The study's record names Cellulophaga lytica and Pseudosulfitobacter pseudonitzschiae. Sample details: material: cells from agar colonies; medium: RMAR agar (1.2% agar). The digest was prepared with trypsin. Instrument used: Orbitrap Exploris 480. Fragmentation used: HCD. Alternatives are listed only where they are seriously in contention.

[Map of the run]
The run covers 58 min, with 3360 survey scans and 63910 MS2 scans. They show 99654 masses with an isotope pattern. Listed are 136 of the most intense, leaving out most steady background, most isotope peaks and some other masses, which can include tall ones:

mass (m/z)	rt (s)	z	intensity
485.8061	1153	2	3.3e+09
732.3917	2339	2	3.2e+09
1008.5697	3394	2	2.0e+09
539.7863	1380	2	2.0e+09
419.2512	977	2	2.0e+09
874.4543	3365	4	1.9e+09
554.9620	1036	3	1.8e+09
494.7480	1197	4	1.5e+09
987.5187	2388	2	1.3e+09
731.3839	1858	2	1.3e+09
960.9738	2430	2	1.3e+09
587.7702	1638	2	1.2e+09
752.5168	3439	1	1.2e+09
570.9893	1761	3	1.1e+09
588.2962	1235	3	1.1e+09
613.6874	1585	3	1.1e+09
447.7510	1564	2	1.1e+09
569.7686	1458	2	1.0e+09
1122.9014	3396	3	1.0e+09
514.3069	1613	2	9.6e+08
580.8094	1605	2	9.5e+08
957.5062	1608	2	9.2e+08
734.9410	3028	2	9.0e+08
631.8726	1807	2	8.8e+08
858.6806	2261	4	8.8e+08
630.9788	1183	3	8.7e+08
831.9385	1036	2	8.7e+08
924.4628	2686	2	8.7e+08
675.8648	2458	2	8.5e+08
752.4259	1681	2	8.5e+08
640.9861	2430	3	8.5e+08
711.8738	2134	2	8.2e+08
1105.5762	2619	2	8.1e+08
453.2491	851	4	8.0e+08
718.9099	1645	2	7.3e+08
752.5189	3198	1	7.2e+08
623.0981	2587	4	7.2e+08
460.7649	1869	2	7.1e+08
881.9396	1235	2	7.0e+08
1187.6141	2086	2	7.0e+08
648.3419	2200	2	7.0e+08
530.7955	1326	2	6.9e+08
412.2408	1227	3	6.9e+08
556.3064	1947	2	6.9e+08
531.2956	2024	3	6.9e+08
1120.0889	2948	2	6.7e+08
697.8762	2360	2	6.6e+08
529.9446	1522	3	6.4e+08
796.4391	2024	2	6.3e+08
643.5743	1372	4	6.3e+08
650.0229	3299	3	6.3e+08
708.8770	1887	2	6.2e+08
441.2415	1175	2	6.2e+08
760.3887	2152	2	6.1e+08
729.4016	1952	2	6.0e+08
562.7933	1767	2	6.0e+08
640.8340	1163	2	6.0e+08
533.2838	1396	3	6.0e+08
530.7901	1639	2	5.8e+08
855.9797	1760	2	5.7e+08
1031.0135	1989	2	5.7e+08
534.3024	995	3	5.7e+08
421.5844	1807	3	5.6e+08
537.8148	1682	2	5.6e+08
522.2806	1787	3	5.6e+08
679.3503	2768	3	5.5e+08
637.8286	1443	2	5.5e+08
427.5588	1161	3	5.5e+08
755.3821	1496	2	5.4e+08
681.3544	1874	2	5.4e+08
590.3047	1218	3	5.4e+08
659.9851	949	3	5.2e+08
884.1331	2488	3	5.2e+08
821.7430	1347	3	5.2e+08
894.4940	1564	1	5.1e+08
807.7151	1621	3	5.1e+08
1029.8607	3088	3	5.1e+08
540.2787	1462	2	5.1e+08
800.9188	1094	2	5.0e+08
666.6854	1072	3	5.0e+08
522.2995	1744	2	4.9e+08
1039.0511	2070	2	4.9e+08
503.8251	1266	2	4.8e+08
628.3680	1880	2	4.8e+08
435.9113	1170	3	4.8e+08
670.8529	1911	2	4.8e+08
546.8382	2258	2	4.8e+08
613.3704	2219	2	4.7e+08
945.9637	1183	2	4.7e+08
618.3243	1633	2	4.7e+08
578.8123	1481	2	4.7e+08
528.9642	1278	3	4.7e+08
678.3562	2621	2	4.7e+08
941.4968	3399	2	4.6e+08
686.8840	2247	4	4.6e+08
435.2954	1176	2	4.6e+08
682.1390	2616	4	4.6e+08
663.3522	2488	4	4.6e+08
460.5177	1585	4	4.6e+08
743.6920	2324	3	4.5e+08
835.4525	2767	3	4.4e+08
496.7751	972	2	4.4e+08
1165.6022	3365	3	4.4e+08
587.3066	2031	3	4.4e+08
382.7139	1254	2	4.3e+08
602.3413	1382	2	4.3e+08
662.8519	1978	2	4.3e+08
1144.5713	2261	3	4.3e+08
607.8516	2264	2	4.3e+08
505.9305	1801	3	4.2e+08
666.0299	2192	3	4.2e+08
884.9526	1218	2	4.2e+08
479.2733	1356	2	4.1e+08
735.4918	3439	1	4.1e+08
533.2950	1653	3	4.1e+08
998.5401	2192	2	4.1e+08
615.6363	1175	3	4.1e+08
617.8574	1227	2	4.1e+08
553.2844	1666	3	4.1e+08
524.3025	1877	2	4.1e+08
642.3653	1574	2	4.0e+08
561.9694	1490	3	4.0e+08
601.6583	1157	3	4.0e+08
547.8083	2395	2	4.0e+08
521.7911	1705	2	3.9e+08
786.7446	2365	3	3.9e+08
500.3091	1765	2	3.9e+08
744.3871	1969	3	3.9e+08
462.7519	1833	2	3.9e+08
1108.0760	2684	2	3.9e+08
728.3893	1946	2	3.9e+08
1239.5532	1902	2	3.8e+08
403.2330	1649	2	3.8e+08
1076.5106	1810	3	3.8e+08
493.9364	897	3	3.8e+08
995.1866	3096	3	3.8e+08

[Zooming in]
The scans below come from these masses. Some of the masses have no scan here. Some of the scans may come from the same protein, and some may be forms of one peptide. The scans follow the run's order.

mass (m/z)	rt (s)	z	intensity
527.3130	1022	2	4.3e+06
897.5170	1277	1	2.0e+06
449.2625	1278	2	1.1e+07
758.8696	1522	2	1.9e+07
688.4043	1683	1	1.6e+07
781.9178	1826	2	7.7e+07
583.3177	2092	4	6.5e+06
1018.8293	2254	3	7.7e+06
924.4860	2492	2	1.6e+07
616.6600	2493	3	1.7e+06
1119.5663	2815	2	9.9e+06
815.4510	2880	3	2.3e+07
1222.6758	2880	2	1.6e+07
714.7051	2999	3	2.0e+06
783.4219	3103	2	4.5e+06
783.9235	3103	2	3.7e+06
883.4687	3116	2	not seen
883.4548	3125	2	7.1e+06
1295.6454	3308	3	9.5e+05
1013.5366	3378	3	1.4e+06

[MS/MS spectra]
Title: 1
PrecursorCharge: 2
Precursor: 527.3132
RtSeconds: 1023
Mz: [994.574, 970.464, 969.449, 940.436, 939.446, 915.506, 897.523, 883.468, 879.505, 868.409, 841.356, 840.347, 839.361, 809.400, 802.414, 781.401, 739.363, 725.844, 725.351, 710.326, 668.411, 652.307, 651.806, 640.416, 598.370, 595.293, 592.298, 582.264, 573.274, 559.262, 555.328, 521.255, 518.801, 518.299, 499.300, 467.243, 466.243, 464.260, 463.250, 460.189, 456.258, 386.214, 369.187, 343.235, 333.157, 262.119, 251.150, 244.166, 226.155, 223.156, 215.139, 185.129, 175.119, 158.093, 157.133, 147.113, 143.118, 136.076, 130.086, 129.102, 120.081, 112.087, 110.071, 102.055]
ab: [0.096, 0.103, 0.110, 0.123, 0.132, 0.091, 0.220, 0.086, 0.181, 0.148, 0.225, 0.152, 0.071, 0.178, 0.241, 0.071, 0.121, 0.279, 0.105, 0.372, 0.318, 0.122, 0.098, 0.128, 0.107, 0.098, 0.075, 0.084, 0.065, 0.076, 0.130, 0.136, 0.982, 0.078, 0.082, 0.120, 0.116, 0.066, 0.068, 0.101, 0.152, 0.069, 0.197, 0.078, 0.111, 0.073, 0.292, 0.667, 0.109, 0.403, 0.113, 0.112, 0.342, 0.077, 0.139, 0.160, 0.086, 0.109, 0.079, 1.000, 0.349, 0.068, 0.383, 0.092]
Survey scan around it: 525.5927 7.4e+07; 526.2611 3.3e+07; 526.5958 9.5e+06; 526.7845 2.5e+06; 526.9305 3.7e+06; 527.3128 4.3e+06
Assigned peaks: 102.055 [imm(E)] | 112.087 [imm(R-17)] | 158.093 [y1-17] | 175.119 [y1] | 369.187 [y3-17] | 386.214 [y3] | 456.258 [b4] | 499.300 [y4] | 518.801 [p-17^2] | 555.328 [b5] | 598.370 [y5] | 640.416 [a6] | 668.411 [b6] | 879.505 [b8] | 897.523 [y8]
Call: RGIEVIPNR
Assignment confidence: 0.99
Next best: n/a

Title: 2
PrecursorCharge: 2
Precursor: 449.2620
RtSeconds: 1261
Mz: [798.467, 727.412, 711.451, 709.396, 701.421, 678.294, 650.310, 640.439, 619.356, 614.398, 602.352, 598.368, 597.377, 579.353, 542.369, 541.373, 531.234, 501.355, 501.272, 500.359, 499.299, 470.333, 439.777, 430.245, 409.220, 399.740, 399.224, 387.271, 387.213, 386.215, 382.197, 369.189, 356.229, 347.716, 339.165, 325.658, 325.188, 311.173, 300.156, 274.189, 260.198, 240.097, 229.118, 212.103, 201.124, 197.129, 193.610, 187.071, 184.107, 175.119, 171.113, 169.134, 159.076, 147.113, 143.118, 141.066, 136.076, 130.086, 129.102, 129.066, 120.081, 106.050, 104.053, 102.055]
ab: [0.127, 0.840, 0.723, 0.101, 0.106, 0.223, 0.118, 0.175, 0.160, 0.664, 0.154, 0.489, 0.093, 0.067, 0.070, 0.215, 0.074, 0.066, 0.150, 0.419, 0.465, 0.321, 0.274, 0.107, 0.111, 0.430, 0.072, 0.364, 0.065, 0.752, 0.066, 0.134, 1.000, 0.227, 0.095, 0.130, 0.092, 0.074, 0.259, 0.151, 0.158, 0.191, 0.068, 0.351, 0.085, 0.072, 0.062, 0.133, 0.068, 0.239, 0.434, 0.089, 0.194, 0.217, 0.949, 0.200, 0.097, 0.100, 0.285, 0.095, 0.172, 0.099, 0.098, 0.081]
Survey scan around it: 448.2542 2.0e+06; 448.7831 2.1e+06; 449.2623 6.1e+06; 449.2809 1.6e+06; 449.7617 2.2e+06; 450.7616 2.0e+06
Against scan 1, this peptide measures about 156.10 Da lighter. Recurring here: that scan's y1, y3, y4 and y5. Shifted by that mass: that scan's b4 to 300.156 (b3 here), b5 to 399.224 (b4 here).
Assigned peaks: 102.055 [imm(E)] | 143.118 [a2] | 171.113 [b2] | 175.119 [y1] | 300.156 [b3] | 325.188 [internal-IPN] | 369.189 [y3-17] | 386.215 [y3] | 399.224 [b4] | 499.299 [y4] | 598.368 [y5] | 709.396 [y6-18] | 727.412 [y6]
Call: GIEVIPNR
Assignment confidence: 0.85
Next best: anything else [0.15]
Likely interfering peptide: ADPNILVR (2+, m/z 449.26): 187.071 [b2] | 274.189 [y2] | 387.271 [y3] | 500.359 [y4] | 614.398 [y5] | 711.451 [y6]

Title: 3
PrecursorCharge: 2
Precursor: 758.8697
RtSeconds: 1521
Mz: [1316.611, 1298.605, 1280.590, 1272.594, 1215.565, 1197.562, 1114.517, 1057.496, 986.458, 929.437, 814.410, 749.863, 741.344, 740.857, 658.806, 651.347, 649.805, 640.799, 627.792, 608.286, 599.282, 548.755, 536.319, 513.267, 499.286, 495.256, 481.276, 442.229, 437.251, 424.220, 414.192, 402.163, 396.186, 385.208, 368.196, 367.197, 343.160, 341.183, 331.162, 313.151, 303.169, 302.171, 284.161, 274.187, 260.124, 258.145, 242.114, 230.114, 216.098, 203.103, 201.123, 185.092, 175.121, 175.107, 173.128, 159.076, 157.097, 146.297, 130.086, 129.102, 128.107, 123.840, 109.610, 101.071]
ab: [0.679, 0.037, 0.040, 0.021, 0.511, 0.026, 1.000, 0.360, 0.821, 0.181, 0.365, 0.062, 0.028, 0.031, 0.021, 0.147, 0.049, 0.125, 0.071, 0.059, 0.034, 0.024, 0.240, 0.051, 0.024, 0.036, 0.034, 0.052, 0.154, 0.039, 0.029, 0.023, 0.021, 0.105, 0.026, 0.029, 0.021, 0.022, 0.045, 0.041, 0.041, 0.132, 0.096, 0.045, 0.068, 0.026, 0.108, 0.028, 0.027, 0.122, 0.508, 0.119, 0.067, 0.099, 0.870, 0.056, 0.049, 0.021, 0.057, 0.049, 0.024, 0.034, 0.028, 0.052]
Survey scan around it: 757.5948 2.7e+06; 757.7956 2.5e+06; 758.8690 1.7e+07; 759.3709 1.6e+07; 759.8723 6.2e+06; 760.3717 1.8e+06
Assigned peaks: 159.076 [internal-TG] | 173.128 [a2] | 175.107 [internal-TT-28] | 175.121 [y1] | 185.092 [internal-TT-18] | 201.123 [b2] | 203.103 [internal-TT] | 230.114 [internal-TGA] | 242.114 [internal-TTG-18] | 260.124 [internal-TTG] | 274.187 [y2] | 284.161 [b3-18] | 302.171 [b3] | 331.162 [internal-TTGA] | 385.208 [b4-18] | 437.251 [y3] | 442.229 [b5-18] | 513.267 [b6-18] | 536.319 [y4] | 548.755 [y10-18^2] | 599.282 [y11-18^2] | 608.286 [y11^2] | 649.805 [y12-18^2] | 651.347 [y5] | 658.806 [y12^2] | 749.863 [p-18^2] | 814.410 [y6] | 929.437 [y7] | 986.458 [y8] | 1057.496 [y9] | 1114.517 [y10] | 1197.562 [y11-18] | 1215.565 [y11] | 1298.605 [y12-18] | 1316.611 [y12]
Call: TVTTGAGDYDVYVR
Assignment confidence: 0.99
Next best: n/a

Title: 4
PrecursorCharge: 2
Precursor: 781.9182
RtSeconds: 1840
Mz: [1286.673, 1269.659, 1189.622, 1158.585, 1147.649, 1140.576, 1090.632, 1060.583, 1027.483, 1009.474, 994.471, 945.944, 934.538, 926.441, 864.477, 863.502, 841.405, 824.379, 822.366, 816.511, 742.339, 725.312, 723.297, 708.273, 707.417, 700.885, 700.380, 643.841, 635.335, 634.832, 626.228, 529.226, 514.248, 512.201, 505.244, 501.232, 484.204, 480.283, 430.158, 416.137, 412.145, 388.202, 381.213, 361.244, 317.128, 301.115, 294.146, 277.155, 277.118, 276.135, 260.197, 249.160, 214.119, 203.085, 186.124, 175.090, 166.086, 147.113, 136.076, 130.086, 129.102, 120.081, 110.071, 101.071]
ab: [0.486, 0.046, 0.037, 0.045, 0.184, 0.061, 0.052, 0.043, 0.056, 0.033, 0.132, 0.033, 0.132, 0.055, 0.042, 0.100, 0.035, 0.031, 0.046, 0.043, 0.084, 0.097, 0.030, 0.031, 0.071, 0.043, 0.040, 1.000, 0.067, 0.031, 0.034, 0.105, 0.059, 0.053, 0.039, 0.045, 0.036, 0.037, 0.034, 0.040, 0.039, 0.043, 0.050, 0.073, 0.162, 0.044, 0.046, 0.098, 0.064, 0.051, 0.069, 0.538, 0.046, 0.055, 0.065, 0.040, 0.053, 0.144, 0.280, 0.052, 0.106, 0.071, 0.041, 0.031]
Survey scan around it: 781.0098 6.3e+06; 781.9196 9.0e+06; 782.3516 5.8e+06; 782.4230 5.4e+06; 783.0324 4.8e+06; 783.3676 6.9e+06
Assigned peaks: 129.102 [y1-18] | 130.086 [y1-17] | 136.076 [imm(Y)] | 147.113 [y1] | 175.090 [a2] | 203.085 [b2] | 214.119 [internal-VGG] | 317.128 [b3] | 381.213 [y3] | 480.283 [y4] | 707.417 [y7] | 863.502 [y9] | 934.538 [y10] | 1090.632 [y12] | 1147.649 [y13]
Call: AMNVGGVAGVGGIVYAK
Assignment confidence: 0.90
Next best: n/a

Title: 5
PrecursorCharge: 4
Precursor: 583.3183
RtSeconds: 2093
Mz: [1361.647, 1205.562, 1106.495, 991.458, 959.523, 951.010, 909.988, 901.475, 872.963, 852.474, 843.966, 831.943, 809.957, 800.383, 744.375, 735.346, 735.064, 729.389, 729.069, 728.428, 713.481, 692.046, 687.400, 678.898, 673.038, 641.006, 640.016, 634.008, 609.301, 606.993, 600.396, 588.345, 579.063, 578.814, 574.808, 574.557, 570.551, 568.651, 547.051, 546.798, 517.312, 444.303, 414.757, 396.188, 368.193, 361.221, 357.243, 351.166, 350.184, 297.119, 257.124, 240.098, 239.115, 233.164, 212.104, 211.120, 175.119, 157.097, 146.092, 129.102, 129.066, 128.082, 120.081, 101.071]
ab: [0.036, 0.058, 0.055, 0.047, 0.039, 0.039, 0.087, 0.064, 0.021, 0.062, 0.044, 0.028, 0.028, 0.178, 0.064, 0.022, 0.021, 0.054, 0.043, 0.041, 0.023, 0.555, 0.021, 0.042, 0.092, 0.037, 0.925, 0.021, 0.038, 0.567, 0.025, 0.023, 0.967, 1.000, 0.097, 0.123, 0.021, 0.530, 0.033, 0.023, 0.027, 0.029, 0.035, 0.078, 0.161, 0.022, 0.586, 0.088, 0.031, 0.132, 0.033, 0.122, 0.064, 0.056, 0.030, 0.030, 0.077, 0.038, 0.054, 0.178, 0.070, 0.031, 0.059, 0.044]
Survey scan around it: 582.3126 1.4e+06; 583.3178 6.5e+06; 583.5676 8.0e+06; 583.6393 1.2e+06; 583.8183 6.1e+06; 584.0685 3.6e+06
Assigned peaks: 101.071 [a1] | 120.081 [imm(F)] | 129.102 [internal-GV-28] | 157.097 [internal-GV] | 175.119 [y1] | 239.115 [b2-18] | 240.098 [b2-17] | 257.124 [b2] | 297.119 [b3-17] | 357.243 [y6^2] | 396.188 [b4-17] | 414.757 [y7^2] | 444.303 [y3] | 568.651 [y14^3] | 578.814 [p-18^4] | 579.063 [p-17^4] | 600.396 [y5] | 606.993 [y15^3] | 609.301 [b6-18] | 640.016 [y16^3] | 673.038 [y17^3] | 678.898 [y11-17^2] | 687.400 [y11^2] | 692.046 [y18^3] | 713.481 [y6] | 728.428 [y12-17^2] | 800.383 [b14-18^2] | 843.966 [y14-17^2] | 852.474 [y14^2] | 901.475 [y15-17^2] | 909.988 [y15^2] | 951.010 [y16-17^2] | 959.523 [y16^2]
Call: QQGVVDGC[+71.0371]VFRLEDIGVLRR
Assignment confidence: 0.90
Next best: n/a

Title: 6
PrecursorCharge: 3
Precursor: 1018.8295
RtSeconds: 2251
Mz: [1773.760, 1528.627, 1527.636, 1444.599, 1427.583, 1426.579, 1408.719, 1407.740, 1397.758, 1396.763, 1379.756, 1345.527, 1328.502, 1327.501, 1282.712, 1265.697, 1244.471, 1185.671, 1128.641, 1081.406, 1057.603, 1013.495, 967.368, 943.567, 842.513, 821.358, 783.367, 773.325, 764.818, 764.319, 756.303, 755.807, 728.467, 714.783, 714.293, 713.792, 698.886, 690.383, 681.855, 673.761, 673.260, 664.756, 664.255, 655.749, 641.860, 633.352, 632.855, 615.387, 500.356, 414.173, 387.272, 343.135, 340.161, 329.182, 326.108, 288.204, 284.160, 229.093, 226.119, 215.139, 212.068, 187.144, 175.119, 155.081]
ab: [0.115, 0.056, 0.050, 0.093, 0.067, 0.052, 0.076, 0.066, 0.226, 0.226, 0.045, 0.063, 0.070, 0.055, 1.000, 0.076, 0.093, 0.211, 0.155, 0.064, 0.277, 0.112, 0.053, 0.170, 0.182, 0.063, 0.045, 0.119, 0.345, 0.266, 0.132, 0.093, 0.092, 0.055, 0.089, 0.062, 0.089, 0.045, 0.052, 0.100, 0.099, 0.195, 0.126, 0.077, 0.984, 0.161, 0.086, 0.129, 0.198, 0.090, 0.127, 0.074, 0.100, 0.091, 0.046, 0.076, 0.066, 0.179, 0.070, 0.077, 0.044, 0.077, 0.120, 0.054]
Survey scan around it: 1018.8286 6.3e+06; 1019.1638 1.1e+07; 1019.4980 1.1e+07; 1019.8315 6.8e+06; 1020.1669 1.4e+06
Assigned peaks: 155.081 [internal-PG] | 175.119 [y1] | 187.144 [internal-TL-28] | 212.068 [b2-17] | 215.139 [internal-TL] | 226.119 [internal-PGA] | 229.093 [b2] | 288.204 [y2] | 326.108 [b3-17] | 329.182 [internal-TLN] | 340.161 [internal-NPGA] | 343.135 [b3] | 387.272 [y3] | 414.173 [b4] | 500.356 [y4] | 615.387 [y5] | 632.855 [y12-18^2] | 633.352 [y12-17^2] | 641.860 [y12^2] | 664.255 [b11-18^2] | 664.756 [b11-17^2] | 673.260 [b11^2] | 673.761 [b11^2 isotope] | 698.886 [y13^2] | 713.792 [b12-18^2] | 714.293 [b12-17^2] | 728.467 [y6] | 764.319 [b13-18^2] | 764.818 [b13-17^2] | 773.325 [b13^2] | 821.358 [b14-17^2] | 842.513 [y7] | 943.567 [y8] | 967.368 [b8] | 1057.603 [y9] | 1081.406 [b9] | 1128.641 [y10] | 1185.671 [y11] | 1244.471 [b10] | 1265.697 [y12-17] | 1282.712 [y12] | 1327.501 [b11-18] | 1328.502 [b11-17] | 1345.527 [b11] | 1396.763 [y13] | 1397.758 [y13 isotope] | 1426.579 [b12-18] | 1427.583 [b12-18 isotope] | 1444.599 [b12] | 1527.636 [b13-18] | 1528.627 [b13-17]
Call: NNNADDWHNYTVTLNPGANTNLDIVIR
Assignment confidence: 0.99
Next best: n/a

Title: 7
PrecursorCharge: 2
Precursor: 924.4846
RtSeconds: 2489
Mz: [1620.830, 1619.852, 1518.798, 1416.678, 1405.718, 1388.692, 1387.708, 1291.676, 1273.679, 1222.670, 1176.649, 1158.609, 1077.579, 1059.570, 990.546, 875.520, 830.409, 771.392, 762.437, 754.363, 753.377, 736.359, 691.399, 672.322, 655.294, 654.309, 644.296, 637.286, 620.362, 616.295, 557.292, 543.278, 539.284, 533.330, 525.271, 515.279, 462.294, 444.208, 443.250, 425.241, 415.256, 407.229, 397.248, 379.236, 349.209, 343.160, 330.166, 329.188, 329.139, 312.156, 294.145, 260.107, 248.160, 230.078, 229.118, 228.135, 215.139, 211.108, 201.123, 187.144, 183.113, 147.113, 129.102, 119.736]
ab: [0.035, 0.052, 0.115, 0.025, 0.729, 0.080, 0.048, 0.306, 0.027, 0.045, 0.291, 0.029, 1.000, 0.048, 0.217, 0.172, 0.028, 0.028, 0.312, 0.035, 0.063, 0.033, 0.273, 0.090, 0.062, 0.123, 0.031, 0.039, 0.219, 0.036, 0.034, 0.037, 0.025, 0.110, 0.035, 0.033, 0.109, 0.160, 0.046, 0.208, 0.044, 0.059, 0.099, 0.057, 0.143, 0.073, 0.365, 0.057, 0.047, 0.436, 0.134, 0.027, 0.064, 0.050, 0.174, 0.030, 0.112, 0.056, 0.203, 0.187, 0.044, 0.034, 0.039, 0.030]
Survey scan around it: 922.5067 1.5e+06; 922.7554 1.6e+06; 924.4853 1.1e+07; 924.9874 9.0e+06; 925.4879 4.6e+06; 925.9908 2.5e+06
Assigned peaks: 129.102 [y1-18] | 147.113 [y1] | 187.144 [internal-TI-28] | 201.123 [a2] | 211.108 [b2-18] | 215.139 [internal-TI] | 228.135 [internal-IN] | 229.118 [b2] | 230.078 [internal-ND] | 248.160 [y2] | 312.156 [b3-18] | 330.166 [b3] | 343.160 [internal-IND] | 349.209 [y3] | 415.256 [a4] | 425.241 [b4-18] | 443.250 [b4] | 444.208 [internal-TIND] | 462.294 [y4] | 533.330 [y5] | 557.292 [b5] | 620.362 [y6] | 654.309 [b6-18] | 655.294 [b6-17] | 672.322 [b6] | 691.399 [y7] | 753.377 [b7-18] | 754.363 [b7-17] | 762.437 [y8] | 771.392 [b7] | 875.520 [y9] | 990.546 [y10] | 1059.570 [y11-18] | 1077.579 [y11] | 1176.649 [y12] | 1291.676 [y13] | 1387.708 [y14-18] | 1388.692 [y14-17] | 1405.718 [y14] | 1518.798 [y15] | 1619.852 [y16]
Call: EVTINDVSDLAASALTTK
Assignment confidence: 0.99
Next best: n/a

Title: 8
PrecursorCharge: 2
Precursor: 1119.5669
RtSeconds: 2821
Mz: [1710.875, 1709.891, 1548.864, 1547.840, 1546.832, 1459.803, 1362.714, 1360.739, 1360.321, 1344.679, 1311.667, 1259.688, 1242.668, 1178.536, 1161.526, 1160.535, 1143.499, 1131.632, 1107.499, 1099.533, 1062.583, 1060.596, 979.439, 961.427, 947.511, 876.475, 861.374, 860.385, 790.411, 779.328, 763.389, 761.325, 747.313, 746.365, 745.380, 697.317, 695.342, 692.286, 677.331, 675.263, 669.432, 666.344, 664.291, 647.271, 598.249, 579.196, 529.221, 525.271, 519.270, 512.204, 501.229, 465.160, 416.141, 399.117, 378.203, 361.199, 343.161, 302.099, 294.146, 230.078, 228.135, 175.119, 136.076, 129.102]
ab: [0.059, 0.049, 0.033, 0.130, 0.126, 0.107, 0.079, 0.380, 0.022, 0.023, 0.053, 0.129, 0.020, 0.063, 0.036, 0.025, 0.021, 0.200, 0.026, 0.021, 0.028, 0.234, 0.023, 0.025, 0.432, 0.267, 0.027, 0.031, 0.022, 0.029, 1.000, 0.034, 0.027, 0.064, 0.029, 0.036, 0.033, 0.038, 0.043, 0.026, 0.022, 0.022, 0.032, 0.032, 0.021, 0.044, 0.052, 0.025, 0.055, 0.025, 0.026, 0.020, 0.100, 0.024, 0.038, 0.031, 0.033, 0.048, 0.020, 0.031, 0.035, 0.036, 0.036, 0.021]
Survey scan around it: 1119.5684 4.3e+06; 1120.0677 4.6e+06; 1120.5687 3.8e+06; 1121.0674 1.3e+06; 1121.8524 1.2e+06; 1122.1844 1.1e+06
Assigned peaks: 136.076 [imm(Y)] | 175.119 [y1] | 228.135 [b2] | 230.078 [internal-ND] | 302.099 [internal-DGE] | 343.161 [b3] | 361.199 [y2] | 416.141 [internal-NDGE] | 465.160 [internal-DGEY] | 501.229 [a5] | 512.204 [b5-17] | 519.270 [y4] | 529.221 [b5] | 664.291 [a6] | 666.344 [y5] | 675.263 [b6-17] | 692.286 [b6] | 745.380 [y6-18] | 746.365 [y6-17] | 763.389 [y6] | 779.328 [b7] | 860.385 [b8-18] | 861.374 [b8-17] | 876.475 [y7] | 947.511 [y8] | 961.427 [b9-18] | 979.439 [b9] | 1060.596 [y9] | 1107.499 [b10] | 1131.632 [y10] | 1160.535 [b11-18] | 1178.536 [b11] | 1242.668 [y11-17] | 1259.688 [y11] | 1360.739 [y12] | 1459.803 [y13] | 1546.832 [y14] | 1547.840 [y14 isotope] | 1709.891 [y15]
Call: INDGEYSVTQAIALPFGTWR
Assignment confidence: 0.99
Next best: n/a

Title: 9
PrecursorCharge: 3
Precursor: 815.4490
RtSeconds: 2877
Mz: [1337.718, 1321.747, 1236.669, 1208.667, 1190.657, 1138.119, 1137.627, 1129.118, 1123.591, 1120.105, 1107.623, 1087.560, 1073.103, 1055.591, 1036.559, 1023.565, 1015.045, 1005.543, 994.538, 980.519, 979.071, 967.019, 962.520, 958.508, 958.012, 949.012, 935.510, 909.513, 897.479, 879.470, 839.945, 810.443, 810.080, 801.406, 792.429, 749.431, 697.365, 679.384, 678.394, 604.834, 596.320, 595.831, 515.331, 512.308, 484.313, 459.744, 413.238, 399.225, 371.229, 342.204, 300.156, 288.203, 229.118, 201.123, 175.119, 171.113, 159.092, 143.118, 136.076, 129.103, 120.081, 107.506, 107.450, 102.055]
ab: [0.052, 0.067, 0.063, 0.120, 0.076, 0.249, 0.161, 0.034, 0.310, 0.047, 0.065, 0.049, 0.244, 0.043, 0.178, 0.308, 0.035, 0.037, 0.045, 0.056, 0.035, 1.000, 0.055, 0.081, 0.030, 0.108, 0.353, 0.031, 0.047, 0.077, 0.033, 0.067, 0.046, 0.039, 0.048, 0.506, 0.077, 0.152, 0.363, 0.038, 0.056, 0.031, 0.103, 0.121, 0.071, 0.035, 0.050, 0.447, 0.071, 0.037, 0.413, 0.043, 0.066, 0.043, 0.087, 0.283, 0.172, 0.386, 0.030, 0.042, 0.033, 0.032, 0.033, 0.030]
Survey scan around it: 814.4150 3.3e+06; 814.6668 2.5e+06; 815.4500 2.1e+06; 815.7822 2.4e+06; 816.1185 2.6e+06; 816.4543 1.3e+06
Compared with scan 2, this peptide measures about 1546.82 Da heavier. Shared peaks include scan 2's b2, b3, b4 and y1.
Assigned peaks: 102.055 [imm(E)] | 136.076 [imm(Y)] | 143.118 [a2] | 159.092 [imm(W)] | 171.113 [b2] | 175.119 [y1] | 201.123 [internal-IS] | 229.118 [internal-EV] | 288.203 [y2] | 300.156 [b3] | 342.204 [internal-IEV] | 371.229 [a4] | 399.225 [b4] | 459.744 [y7-17^2] | 484.313 [a5] | 512.308 [b5] | 515.331 [y4] | 595.831 [b11-18^2] | 596.320 [b11-17^2] | 604.834 [b11^2] | 678.394 [y5] | 697.365 [internal-PNRDIT] | 749.431 [y6] | 839.945 [b15-17^2] | 935.510 [y7] | 958.012 [y16-18^2] | 958.508 [y16-17^2] | 967.019 [y16^2] | 994.538 [b9] | 1015.045 [y17-17^2] | 1023.565 [y17^2] | 1036.559 [y8] | 1073.103 [y18^2] | 1107.623 [b10] | 1123.591 [y9] | 1137.627 [y19^2] | 1138.119 [y19^2 isotope] | 1190.657 [b11-18] | 1208.667 [b11] | 1236.669 [y10] | 1321.747 [b12] | 1337.718 [y11]
Call: GIEVIPNRDITISTWAYNLLR
Assignment confidence: 0.99
Next best: n/a

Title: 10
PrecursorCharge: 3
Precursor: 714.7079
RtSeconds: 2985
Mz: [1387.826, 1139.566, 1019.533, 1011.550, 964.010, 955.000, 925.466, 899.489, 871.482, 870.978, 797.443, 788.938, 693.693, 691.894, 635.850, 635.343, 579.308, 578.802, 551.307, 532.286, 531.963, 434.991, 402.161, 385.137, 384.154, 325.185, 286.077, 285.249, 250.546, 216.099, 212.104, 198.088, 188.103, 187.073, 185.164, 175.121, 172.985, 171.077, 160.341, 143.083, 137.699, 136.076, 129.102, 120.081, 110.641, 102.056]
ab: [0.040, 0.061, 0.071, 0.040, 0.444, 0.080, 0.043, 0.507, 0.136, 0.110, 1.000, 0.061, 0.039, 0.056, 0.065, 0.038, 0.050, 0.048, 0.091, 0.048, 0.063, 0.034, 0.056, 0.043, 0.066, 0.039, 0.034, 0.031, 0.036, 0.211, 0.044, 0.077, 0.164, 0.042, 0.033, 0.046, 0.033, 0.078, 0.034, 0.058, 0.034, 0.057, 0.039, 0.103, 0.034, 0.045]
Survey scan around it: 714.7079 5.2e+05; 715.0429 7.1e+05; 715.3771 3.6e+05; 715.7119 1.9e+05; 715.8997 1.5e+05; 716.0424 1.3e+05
Assigned peaks: 102.056 [imm(E)] | 120.081 [imm(F)] | 136.076 [imm(Y)] | 175.121 [y1] | 187.073 [internal-EG] | 188.103 [a2] | 198.088 [b2-18] | 212.104 [internal-PN] | 216.099 [b2] | 325.185 [internal-PNI] | 384.154 [b4-18] | 385.137 [b4-17] | 402.161 [b4] | 551.307 [y4] | 691.894 [y11^2] | 788.938 [y13-17^2] | 797.443 [y13^2] | 870.978 [y14^2] | 871.482 [y14^2 isotope] | 899.489 [y15^2] | 925.466 [y7-17] | 955.000 [y16-18^2] | 964.010 [y16^2]
Call: NTEGFPNILTIIYDRYGR
Assignment confidence: 0.99
Next best: n/a

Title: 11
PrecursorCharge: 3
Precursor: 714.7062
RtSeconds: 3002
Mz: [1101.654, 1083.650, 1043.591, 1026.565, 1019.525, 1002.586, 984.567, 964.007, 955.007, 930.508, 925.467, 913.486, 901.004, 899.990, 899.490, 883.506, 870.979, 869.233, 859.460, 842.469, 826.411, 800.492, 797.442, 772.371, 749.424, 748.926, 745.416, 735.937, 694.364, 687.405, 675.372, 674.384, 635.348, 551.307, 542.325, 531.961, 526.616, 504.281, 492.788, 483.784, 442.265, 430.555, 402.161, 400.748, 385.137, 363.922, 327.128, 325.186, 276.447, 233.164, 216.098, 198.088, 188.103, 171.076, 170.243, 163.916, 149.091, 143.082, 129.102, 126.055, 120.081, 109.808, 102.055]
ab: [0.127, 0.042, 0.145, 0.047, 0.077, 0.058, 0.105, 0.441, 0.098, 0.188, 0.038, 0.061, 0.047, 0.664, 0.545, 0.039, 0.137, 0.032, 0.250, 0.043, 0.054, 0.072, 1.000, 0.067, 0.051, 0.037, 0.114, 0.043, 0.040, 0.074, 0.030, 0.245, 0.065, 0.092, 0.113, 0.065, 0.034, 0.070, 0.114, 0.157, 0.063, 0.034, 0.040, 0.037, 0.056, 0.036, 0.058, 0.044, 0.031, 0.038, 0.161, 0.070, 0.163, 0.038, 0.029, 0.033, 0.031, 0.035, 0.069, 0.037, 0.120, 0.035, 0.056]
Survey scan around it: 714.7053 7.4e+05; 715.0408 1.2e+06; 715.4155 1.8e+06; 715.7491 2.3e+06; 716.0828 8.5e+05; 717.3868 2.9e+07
Same precursor as scan 10 and at about the same time. Shared peaks include that scan's b2, b4, y4, y13^2, y14^2, y15^2 and y16^2.
Assigned peaks: 102.055 [imm(E)] | 120.081 [imm(F)] | 188.103 [a2] | 198.088 [b2-18] | 216.098 [b2] | 325.186 [internal-PNI] | 327.128 [b3-18] | 385.137 [b4-17] | 402.161 [b4] | 442.265 [internal-NILT] | 551.307 [y4] | 635.348 [y10^2] | 748.926 [y12^2] | 749.424 [y12^2 isotope] | 797.442 [y13^2] | 870.979 [y14^2] | 899.490 [y15^2] | 899.990 [y15^2 isotope] | 925.467 [y7-17] | 955.007 [y16-18^2] | 964.007 [y16^2]
Call: NTEGFPNILTIIYDRYGR
Assignment confidence: 0.90
Next best: n/a

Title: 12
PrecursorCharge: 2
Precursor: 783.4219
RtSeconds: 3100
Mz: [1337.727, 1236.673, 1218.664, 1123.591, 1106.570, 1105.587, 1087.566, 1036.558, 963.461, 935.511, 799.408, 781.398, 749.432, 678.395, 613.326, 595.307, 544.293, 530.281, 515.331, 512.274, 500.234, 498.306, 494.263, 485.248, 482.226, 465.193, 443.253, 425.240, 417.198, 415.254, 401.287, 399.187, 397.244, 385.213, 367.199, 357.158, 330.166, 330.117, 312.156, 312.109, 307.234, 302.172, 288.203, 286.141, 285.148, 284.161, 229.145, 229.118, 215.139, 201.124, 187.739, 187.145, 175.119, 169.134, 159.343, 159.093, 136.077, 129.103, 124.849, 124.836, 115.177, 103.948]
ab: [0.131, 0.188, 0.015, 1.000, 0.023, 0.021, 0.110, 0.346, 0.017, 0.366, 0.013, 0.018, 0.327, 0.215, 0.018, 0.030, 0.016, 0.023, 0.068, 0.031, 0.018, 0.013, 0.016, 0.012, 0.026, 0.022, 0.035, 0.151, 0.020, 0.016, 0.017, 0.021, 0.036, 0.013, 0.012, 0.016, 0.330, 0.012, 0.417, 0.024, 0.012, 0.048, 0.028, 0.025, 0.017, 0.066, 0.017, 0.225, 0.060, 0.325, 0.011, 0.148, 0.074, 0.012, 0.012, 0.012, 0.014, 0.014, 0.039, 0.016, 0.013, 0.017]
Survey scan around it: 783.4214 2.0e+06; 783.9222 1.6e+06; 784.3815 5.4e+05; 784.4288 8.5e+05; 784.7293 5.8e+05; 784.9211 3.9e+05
Compared with scan 9, the neutral mass is about 878.50 Da lighter. Recurring here: that scan's y4, y5, y6, y7, y8, y9, y10 and y11. Moved by the same mass: scan 9's b11 to 330.166 (b3 here), b12 to 443.253 (b4 here).
Assigned peaks: 136.077 [imm(Y)] | 159.093 [imm(W)] | 175.119 [y1] | 187.145 [internal-IT-28] | 201.124 [a2] | 215.139 [internal-IT] | 229.118 [b2] | 288.203 [y2] | 302.172 [a3] | 312.156 [b3-18] | 330.166 [b3] | 401.287 [y3] | 415.254 [a4] | 425.240 [b4-18] | 443.253 [b4] | 498.306 [y4-17] | 512.274 [b5-18] | 515.331 [y4] | 530.281 [b5] | 613.326 [b6-18] | 678.395 [y5] | 749.432 [y6] | 935.511 [y7] | 1036.558 [y8] | 1105.587 [y9-18] | 1106.570 [y9-17] | 1123.591 [y9] | 1218.664 [y10-18] | 1236.673 [y10] | 1337.727 [y11]
Call: DITISTWAYNLLR
Assignment confidence: 0.99
Next best: n/a

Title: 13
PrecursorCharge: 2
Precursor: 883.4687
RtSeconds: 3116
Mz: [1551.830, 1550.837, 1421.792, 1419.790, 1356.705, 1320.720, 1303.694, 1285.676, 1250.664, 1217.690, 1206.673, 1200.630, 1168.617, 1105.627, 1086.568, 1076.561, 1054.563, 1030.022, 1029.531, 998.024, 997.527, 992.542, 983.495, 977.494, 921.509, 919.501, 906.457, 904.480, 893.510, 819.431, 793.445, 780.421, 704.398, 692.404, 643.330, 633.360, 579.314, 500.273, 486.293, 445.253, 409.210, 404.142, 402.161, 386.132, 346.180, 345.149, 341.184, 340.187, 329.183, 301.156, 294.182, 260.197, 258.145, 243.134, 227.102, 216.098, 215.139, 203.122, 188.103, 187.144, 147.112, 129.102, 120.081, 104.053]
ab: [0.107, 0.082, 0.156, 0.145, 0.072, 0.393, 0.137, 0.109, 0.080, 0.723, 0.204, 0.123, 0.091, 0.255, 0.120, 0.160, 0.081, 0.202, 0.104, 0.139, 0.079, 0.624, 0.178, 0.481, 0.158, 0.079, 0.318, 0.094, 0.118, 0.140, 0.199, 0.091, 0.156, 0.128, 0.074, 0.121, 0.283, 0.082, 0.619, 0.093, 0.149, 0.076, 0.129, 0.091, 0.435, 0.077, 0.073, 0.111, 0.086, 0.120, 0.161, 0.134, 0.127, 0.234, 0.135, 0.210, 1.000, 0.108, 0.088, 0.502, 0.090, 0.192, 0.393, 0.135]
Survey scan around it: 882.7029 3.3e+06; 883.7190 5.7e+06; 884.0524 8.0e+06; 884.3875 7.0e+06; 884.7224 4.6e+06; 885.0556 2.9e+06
Assigned peaks: 120.081 [imm(F)] | 188.103 [a2] | 216.098 [b2] | 402.161 [b4] | 780.421 [y6] | 893.510 [y7] | 1200.630 [b11] | 1217.690 [y10] | 1421.792 [y12] | 1550.837 [y13] | 1551.830 [y13 isotope]
Call: NTEGFPNILTIIYDR
Assignment confidence: 0.90
Next best: n/a

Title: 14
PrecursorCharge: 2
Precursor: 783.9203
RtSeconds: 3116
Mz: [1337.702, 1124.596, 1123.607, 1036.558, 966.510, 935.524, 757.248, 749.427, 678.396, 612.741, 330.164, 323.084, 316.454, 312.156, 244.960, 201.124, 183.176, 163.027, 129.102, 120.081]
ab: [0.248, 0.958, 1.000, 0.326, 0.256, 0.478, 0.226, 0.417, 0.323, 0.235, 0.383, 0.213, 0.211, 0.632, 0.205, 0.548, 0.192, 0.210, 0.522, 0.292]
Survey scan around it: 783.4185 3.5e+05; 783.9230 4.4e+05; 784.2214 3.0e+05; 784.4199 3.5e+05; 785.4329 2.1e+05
Assigned peaks: 201.124 [a2] | 312.156 [b3-18] | 330.164 [b3] | 678.396 [y5] | 749.427 [y6] | 935.524 [y7] | 1036.558 [y8] | 1123.607 [y9] | 1337.702 [y11]
Call: DITISTWAYNLLR picked at isotope +1
Assignment confidence: 0.99
Next best: n/a

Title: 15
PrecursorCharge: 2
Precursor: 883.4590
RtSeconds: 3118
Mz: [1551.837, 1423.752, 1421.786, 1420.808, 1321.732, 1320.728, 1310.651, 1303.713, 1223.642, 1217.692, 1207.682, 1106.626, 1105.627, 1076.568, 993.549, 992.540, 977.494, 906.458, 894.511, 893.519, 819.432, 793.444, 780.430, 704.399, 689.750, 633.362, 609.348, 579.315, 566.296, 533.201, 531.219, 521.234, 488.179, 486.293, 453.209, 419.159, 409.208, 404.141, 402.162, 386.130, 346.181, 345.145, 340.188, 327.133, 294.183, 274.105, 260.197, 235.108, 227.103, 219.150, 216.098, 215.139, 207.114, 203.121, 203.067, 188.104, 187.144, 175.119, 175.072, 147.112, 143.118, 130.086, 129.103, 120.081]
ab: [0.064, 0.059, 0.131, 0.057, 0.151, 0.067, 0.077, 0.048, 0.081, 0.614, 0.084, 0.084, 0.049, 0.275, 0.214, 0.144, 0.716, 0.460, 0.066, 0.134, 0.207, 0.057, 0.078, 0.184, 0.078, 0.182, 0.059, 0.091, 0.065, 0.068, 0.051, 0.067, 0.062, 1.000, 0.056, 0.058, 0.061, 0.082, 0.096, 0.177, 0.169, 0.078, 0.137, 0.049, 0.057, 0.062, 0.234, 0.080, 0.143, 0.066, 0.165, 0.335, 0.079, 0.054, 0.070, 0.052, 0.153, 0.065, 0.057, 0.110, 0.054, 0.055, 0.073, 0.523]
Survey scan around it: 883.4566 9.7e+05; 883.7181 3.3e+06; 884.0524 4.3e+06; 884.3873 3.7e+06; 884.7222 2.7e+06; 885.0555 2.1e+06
The same precursor as scan 13 and at about the same time. Recurring here: that scan's b2, b4, y6, y7, y10 and y12.
Assigned peaks: 120.081 [imm(F)] | 175.119 [y1] | 188.104 [a2] | 216.098 [b2] | 327.133 [b3-18] | 345.145 [b3] | 402.162 [b4] | 453.209 [y3] | 531.219 [b5-18] | 566.296 [y4] | 609.348 [y10^2] | 780.430 [y6] | 893.519 [y7] | 1217.692 [y10] | 1421.786 [y12]
Call: NTEGFPNILTIIYDR
Assignment confidence: 0.99
Next best: n/a

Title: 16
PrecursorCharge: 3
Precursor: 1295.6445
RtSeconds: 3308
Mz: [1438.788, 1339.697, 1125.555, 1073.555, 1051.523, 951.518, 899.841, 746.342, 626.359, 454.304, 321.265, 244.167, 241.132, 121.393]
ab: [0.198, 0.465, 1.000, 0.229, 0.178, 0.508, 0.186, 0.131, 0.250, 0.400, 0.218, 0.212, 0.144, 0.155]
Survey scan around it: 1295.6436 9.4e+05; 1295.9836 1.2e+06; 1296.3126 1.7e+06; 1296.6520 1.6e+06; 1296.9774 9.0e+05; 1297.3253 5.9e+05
Assigned peaks: 244.167 [y2] | 454.304 [y4] | 626.359 [y6] | 951.518 [y9] | 1073.555 [b10] | 1125.555 [y10] | 1339.697 [y12] | 1438.788 [y13]
Call: FGTTQTNPIIDLINDTSNTVDGEVTIC[+71.0371]PIDGDPLPK
Assignment confidence: 0.60
Next best: anything else [0.40]

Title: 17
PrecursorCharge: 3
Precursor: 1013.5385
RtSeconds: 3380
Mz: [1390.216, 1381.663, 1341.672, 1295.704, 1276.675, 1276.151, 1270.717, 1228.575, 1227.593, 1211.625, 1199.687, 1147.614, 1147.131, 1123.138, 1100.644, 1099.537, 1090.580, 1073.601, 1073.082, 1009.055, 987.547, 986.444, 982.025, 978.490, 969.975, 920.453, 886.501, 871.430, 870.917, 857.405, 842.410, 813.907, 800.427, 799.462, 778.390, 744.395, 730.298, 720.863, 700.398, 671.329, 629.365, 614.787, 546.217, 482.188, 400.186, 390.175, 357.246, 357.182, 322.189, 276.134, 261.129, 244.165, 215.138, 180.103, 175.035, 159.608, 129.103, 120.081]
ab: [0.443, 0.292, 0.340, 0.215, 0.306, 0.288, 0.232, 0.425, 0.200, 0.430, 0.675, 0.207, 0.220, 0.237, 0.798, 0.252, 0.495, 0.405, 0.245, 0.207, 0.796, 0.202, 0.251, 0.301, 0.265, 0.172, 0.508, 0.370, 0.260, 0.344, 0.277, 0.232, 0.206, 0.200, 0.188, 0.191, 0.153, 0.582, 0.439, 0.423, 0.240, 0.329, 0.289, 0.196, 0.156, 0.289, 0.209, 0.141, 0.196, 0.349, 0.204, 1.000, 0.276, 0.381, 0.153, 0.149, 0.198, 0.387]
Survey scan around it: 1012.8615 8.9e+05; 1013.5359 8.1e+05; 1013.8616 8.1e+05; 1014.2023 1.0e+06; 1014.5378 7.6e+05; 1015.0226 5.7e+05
Assigned peaks: 129.103 [y1-18] | 244.165 [y2] | 357.246 [y3] | 546.217 [b7] | 629.365 [y6] | 700.398 [y7] | 799.462 [y8] | 857.405 [b10] | 886.501 [y9] | 986.444 [b11] | 987.547 [y10] | 1099.537 [b12] | 1100.644 [y11] | 1199.687 [y12] | 1228.575 [b13] | 1295.704 [y26-18^2] | 1341.672 [b14]
Call: AGTSGGDPTIEIELVDAGGVVITSVATGNIPK
Assignment confidence: 0.90
Next best: n/a

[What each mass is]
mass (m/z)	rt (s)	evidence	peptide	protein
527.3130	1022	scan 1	RGIEVIPNR	Conserved repeat domain protein (F0RHA5)
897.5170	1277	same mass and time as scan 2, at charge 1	GIEVIPNR	Conserved repeat domain protein (F0RHA5)
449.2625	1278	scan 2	GIEVIPNR	Conserved repeat domain protein (F0RHA5)
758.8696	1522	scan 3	TVTTGAGDYDVYVR	Conserved repeat domain protein (F0RHA5)
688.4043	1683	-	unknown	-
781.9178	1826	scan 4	AMNVGGVAGVGGIVYAK	Conserved repeat domain protein (F0RHA5)
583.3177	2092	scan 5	QQGVVDGC[+71.0371]VFRLEDIGVLRR	Conserved repeat domain protein (F0RHA5)
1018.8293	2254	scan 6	NNNADDWHNYTVTLNPGANTNLDIVIR	Conserved repeat domain protein (F0RHA5)
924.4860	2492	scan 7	EVTINDVSDLAASALTTK	Conserved repeat domain protein (F0RHA5)
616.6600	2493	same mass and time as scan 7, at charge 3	EVTINDVSDLAASALTTK	Conserved repeat domain protein (F0RHA5)
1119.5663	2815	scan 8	INDGEYSVTQAIALPFGTWR	Conserved repeat domain protein (F0RHA5)
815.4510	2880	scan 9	GIEVIPNRDITISTWAYNLLR	Conserved repeat domain protein (F0RHA5)
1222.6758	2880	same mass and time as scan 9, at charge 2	GIEVIPNRDITISTWAYNLLR	Conserved repeat domain protein (F0RHA5)
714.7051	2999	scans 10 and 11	NTEGFPNILTIIYDRYGR	Conserved repeat domain protein (F0RHA5)
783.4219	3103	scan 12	DITISTWAYNLLR	Conserved repeat domain protein (F0RHA5)
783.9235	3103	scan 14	DITISTWAYNLLR picked at isotope +1	Conserved repeat domain protein (F0RHA5)
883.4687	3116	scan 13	NTEGFPNILTIIYDR	Conserved repeat domain protein (F0RHA5)
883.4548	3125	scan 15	NTEGFPNILTIIYDR	Conserved repeat domain protein (F0RHA5)
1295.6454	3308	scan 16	FGTTQTNPIIDLINDTSNTVDGEVTIC[+71.0371]PIDGDPLPK (uncertain)	Conserved repeat domain protein (F0RHA5), if the peptide is right
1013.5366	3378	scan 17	AGTSGGDPTIEIELVDAGGVVITSVATGNIPK	Conserved repeat domain protein (F0RHA5)

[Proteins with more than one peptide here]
- Scans 1, 2, 3, 4, 5, 6, 7, 8, 9, 10, 11, 12, 13, 14, 15 and 17: 13 peptides of Conserved repeat domain protein (Celly_1319, F0RHA5). These scans cover residues 829-848, 925-942, 1582-1595, 1886-1905, 1920-2017 and 4716-4733 of its 4782 residues. Scan 16 may belong here too.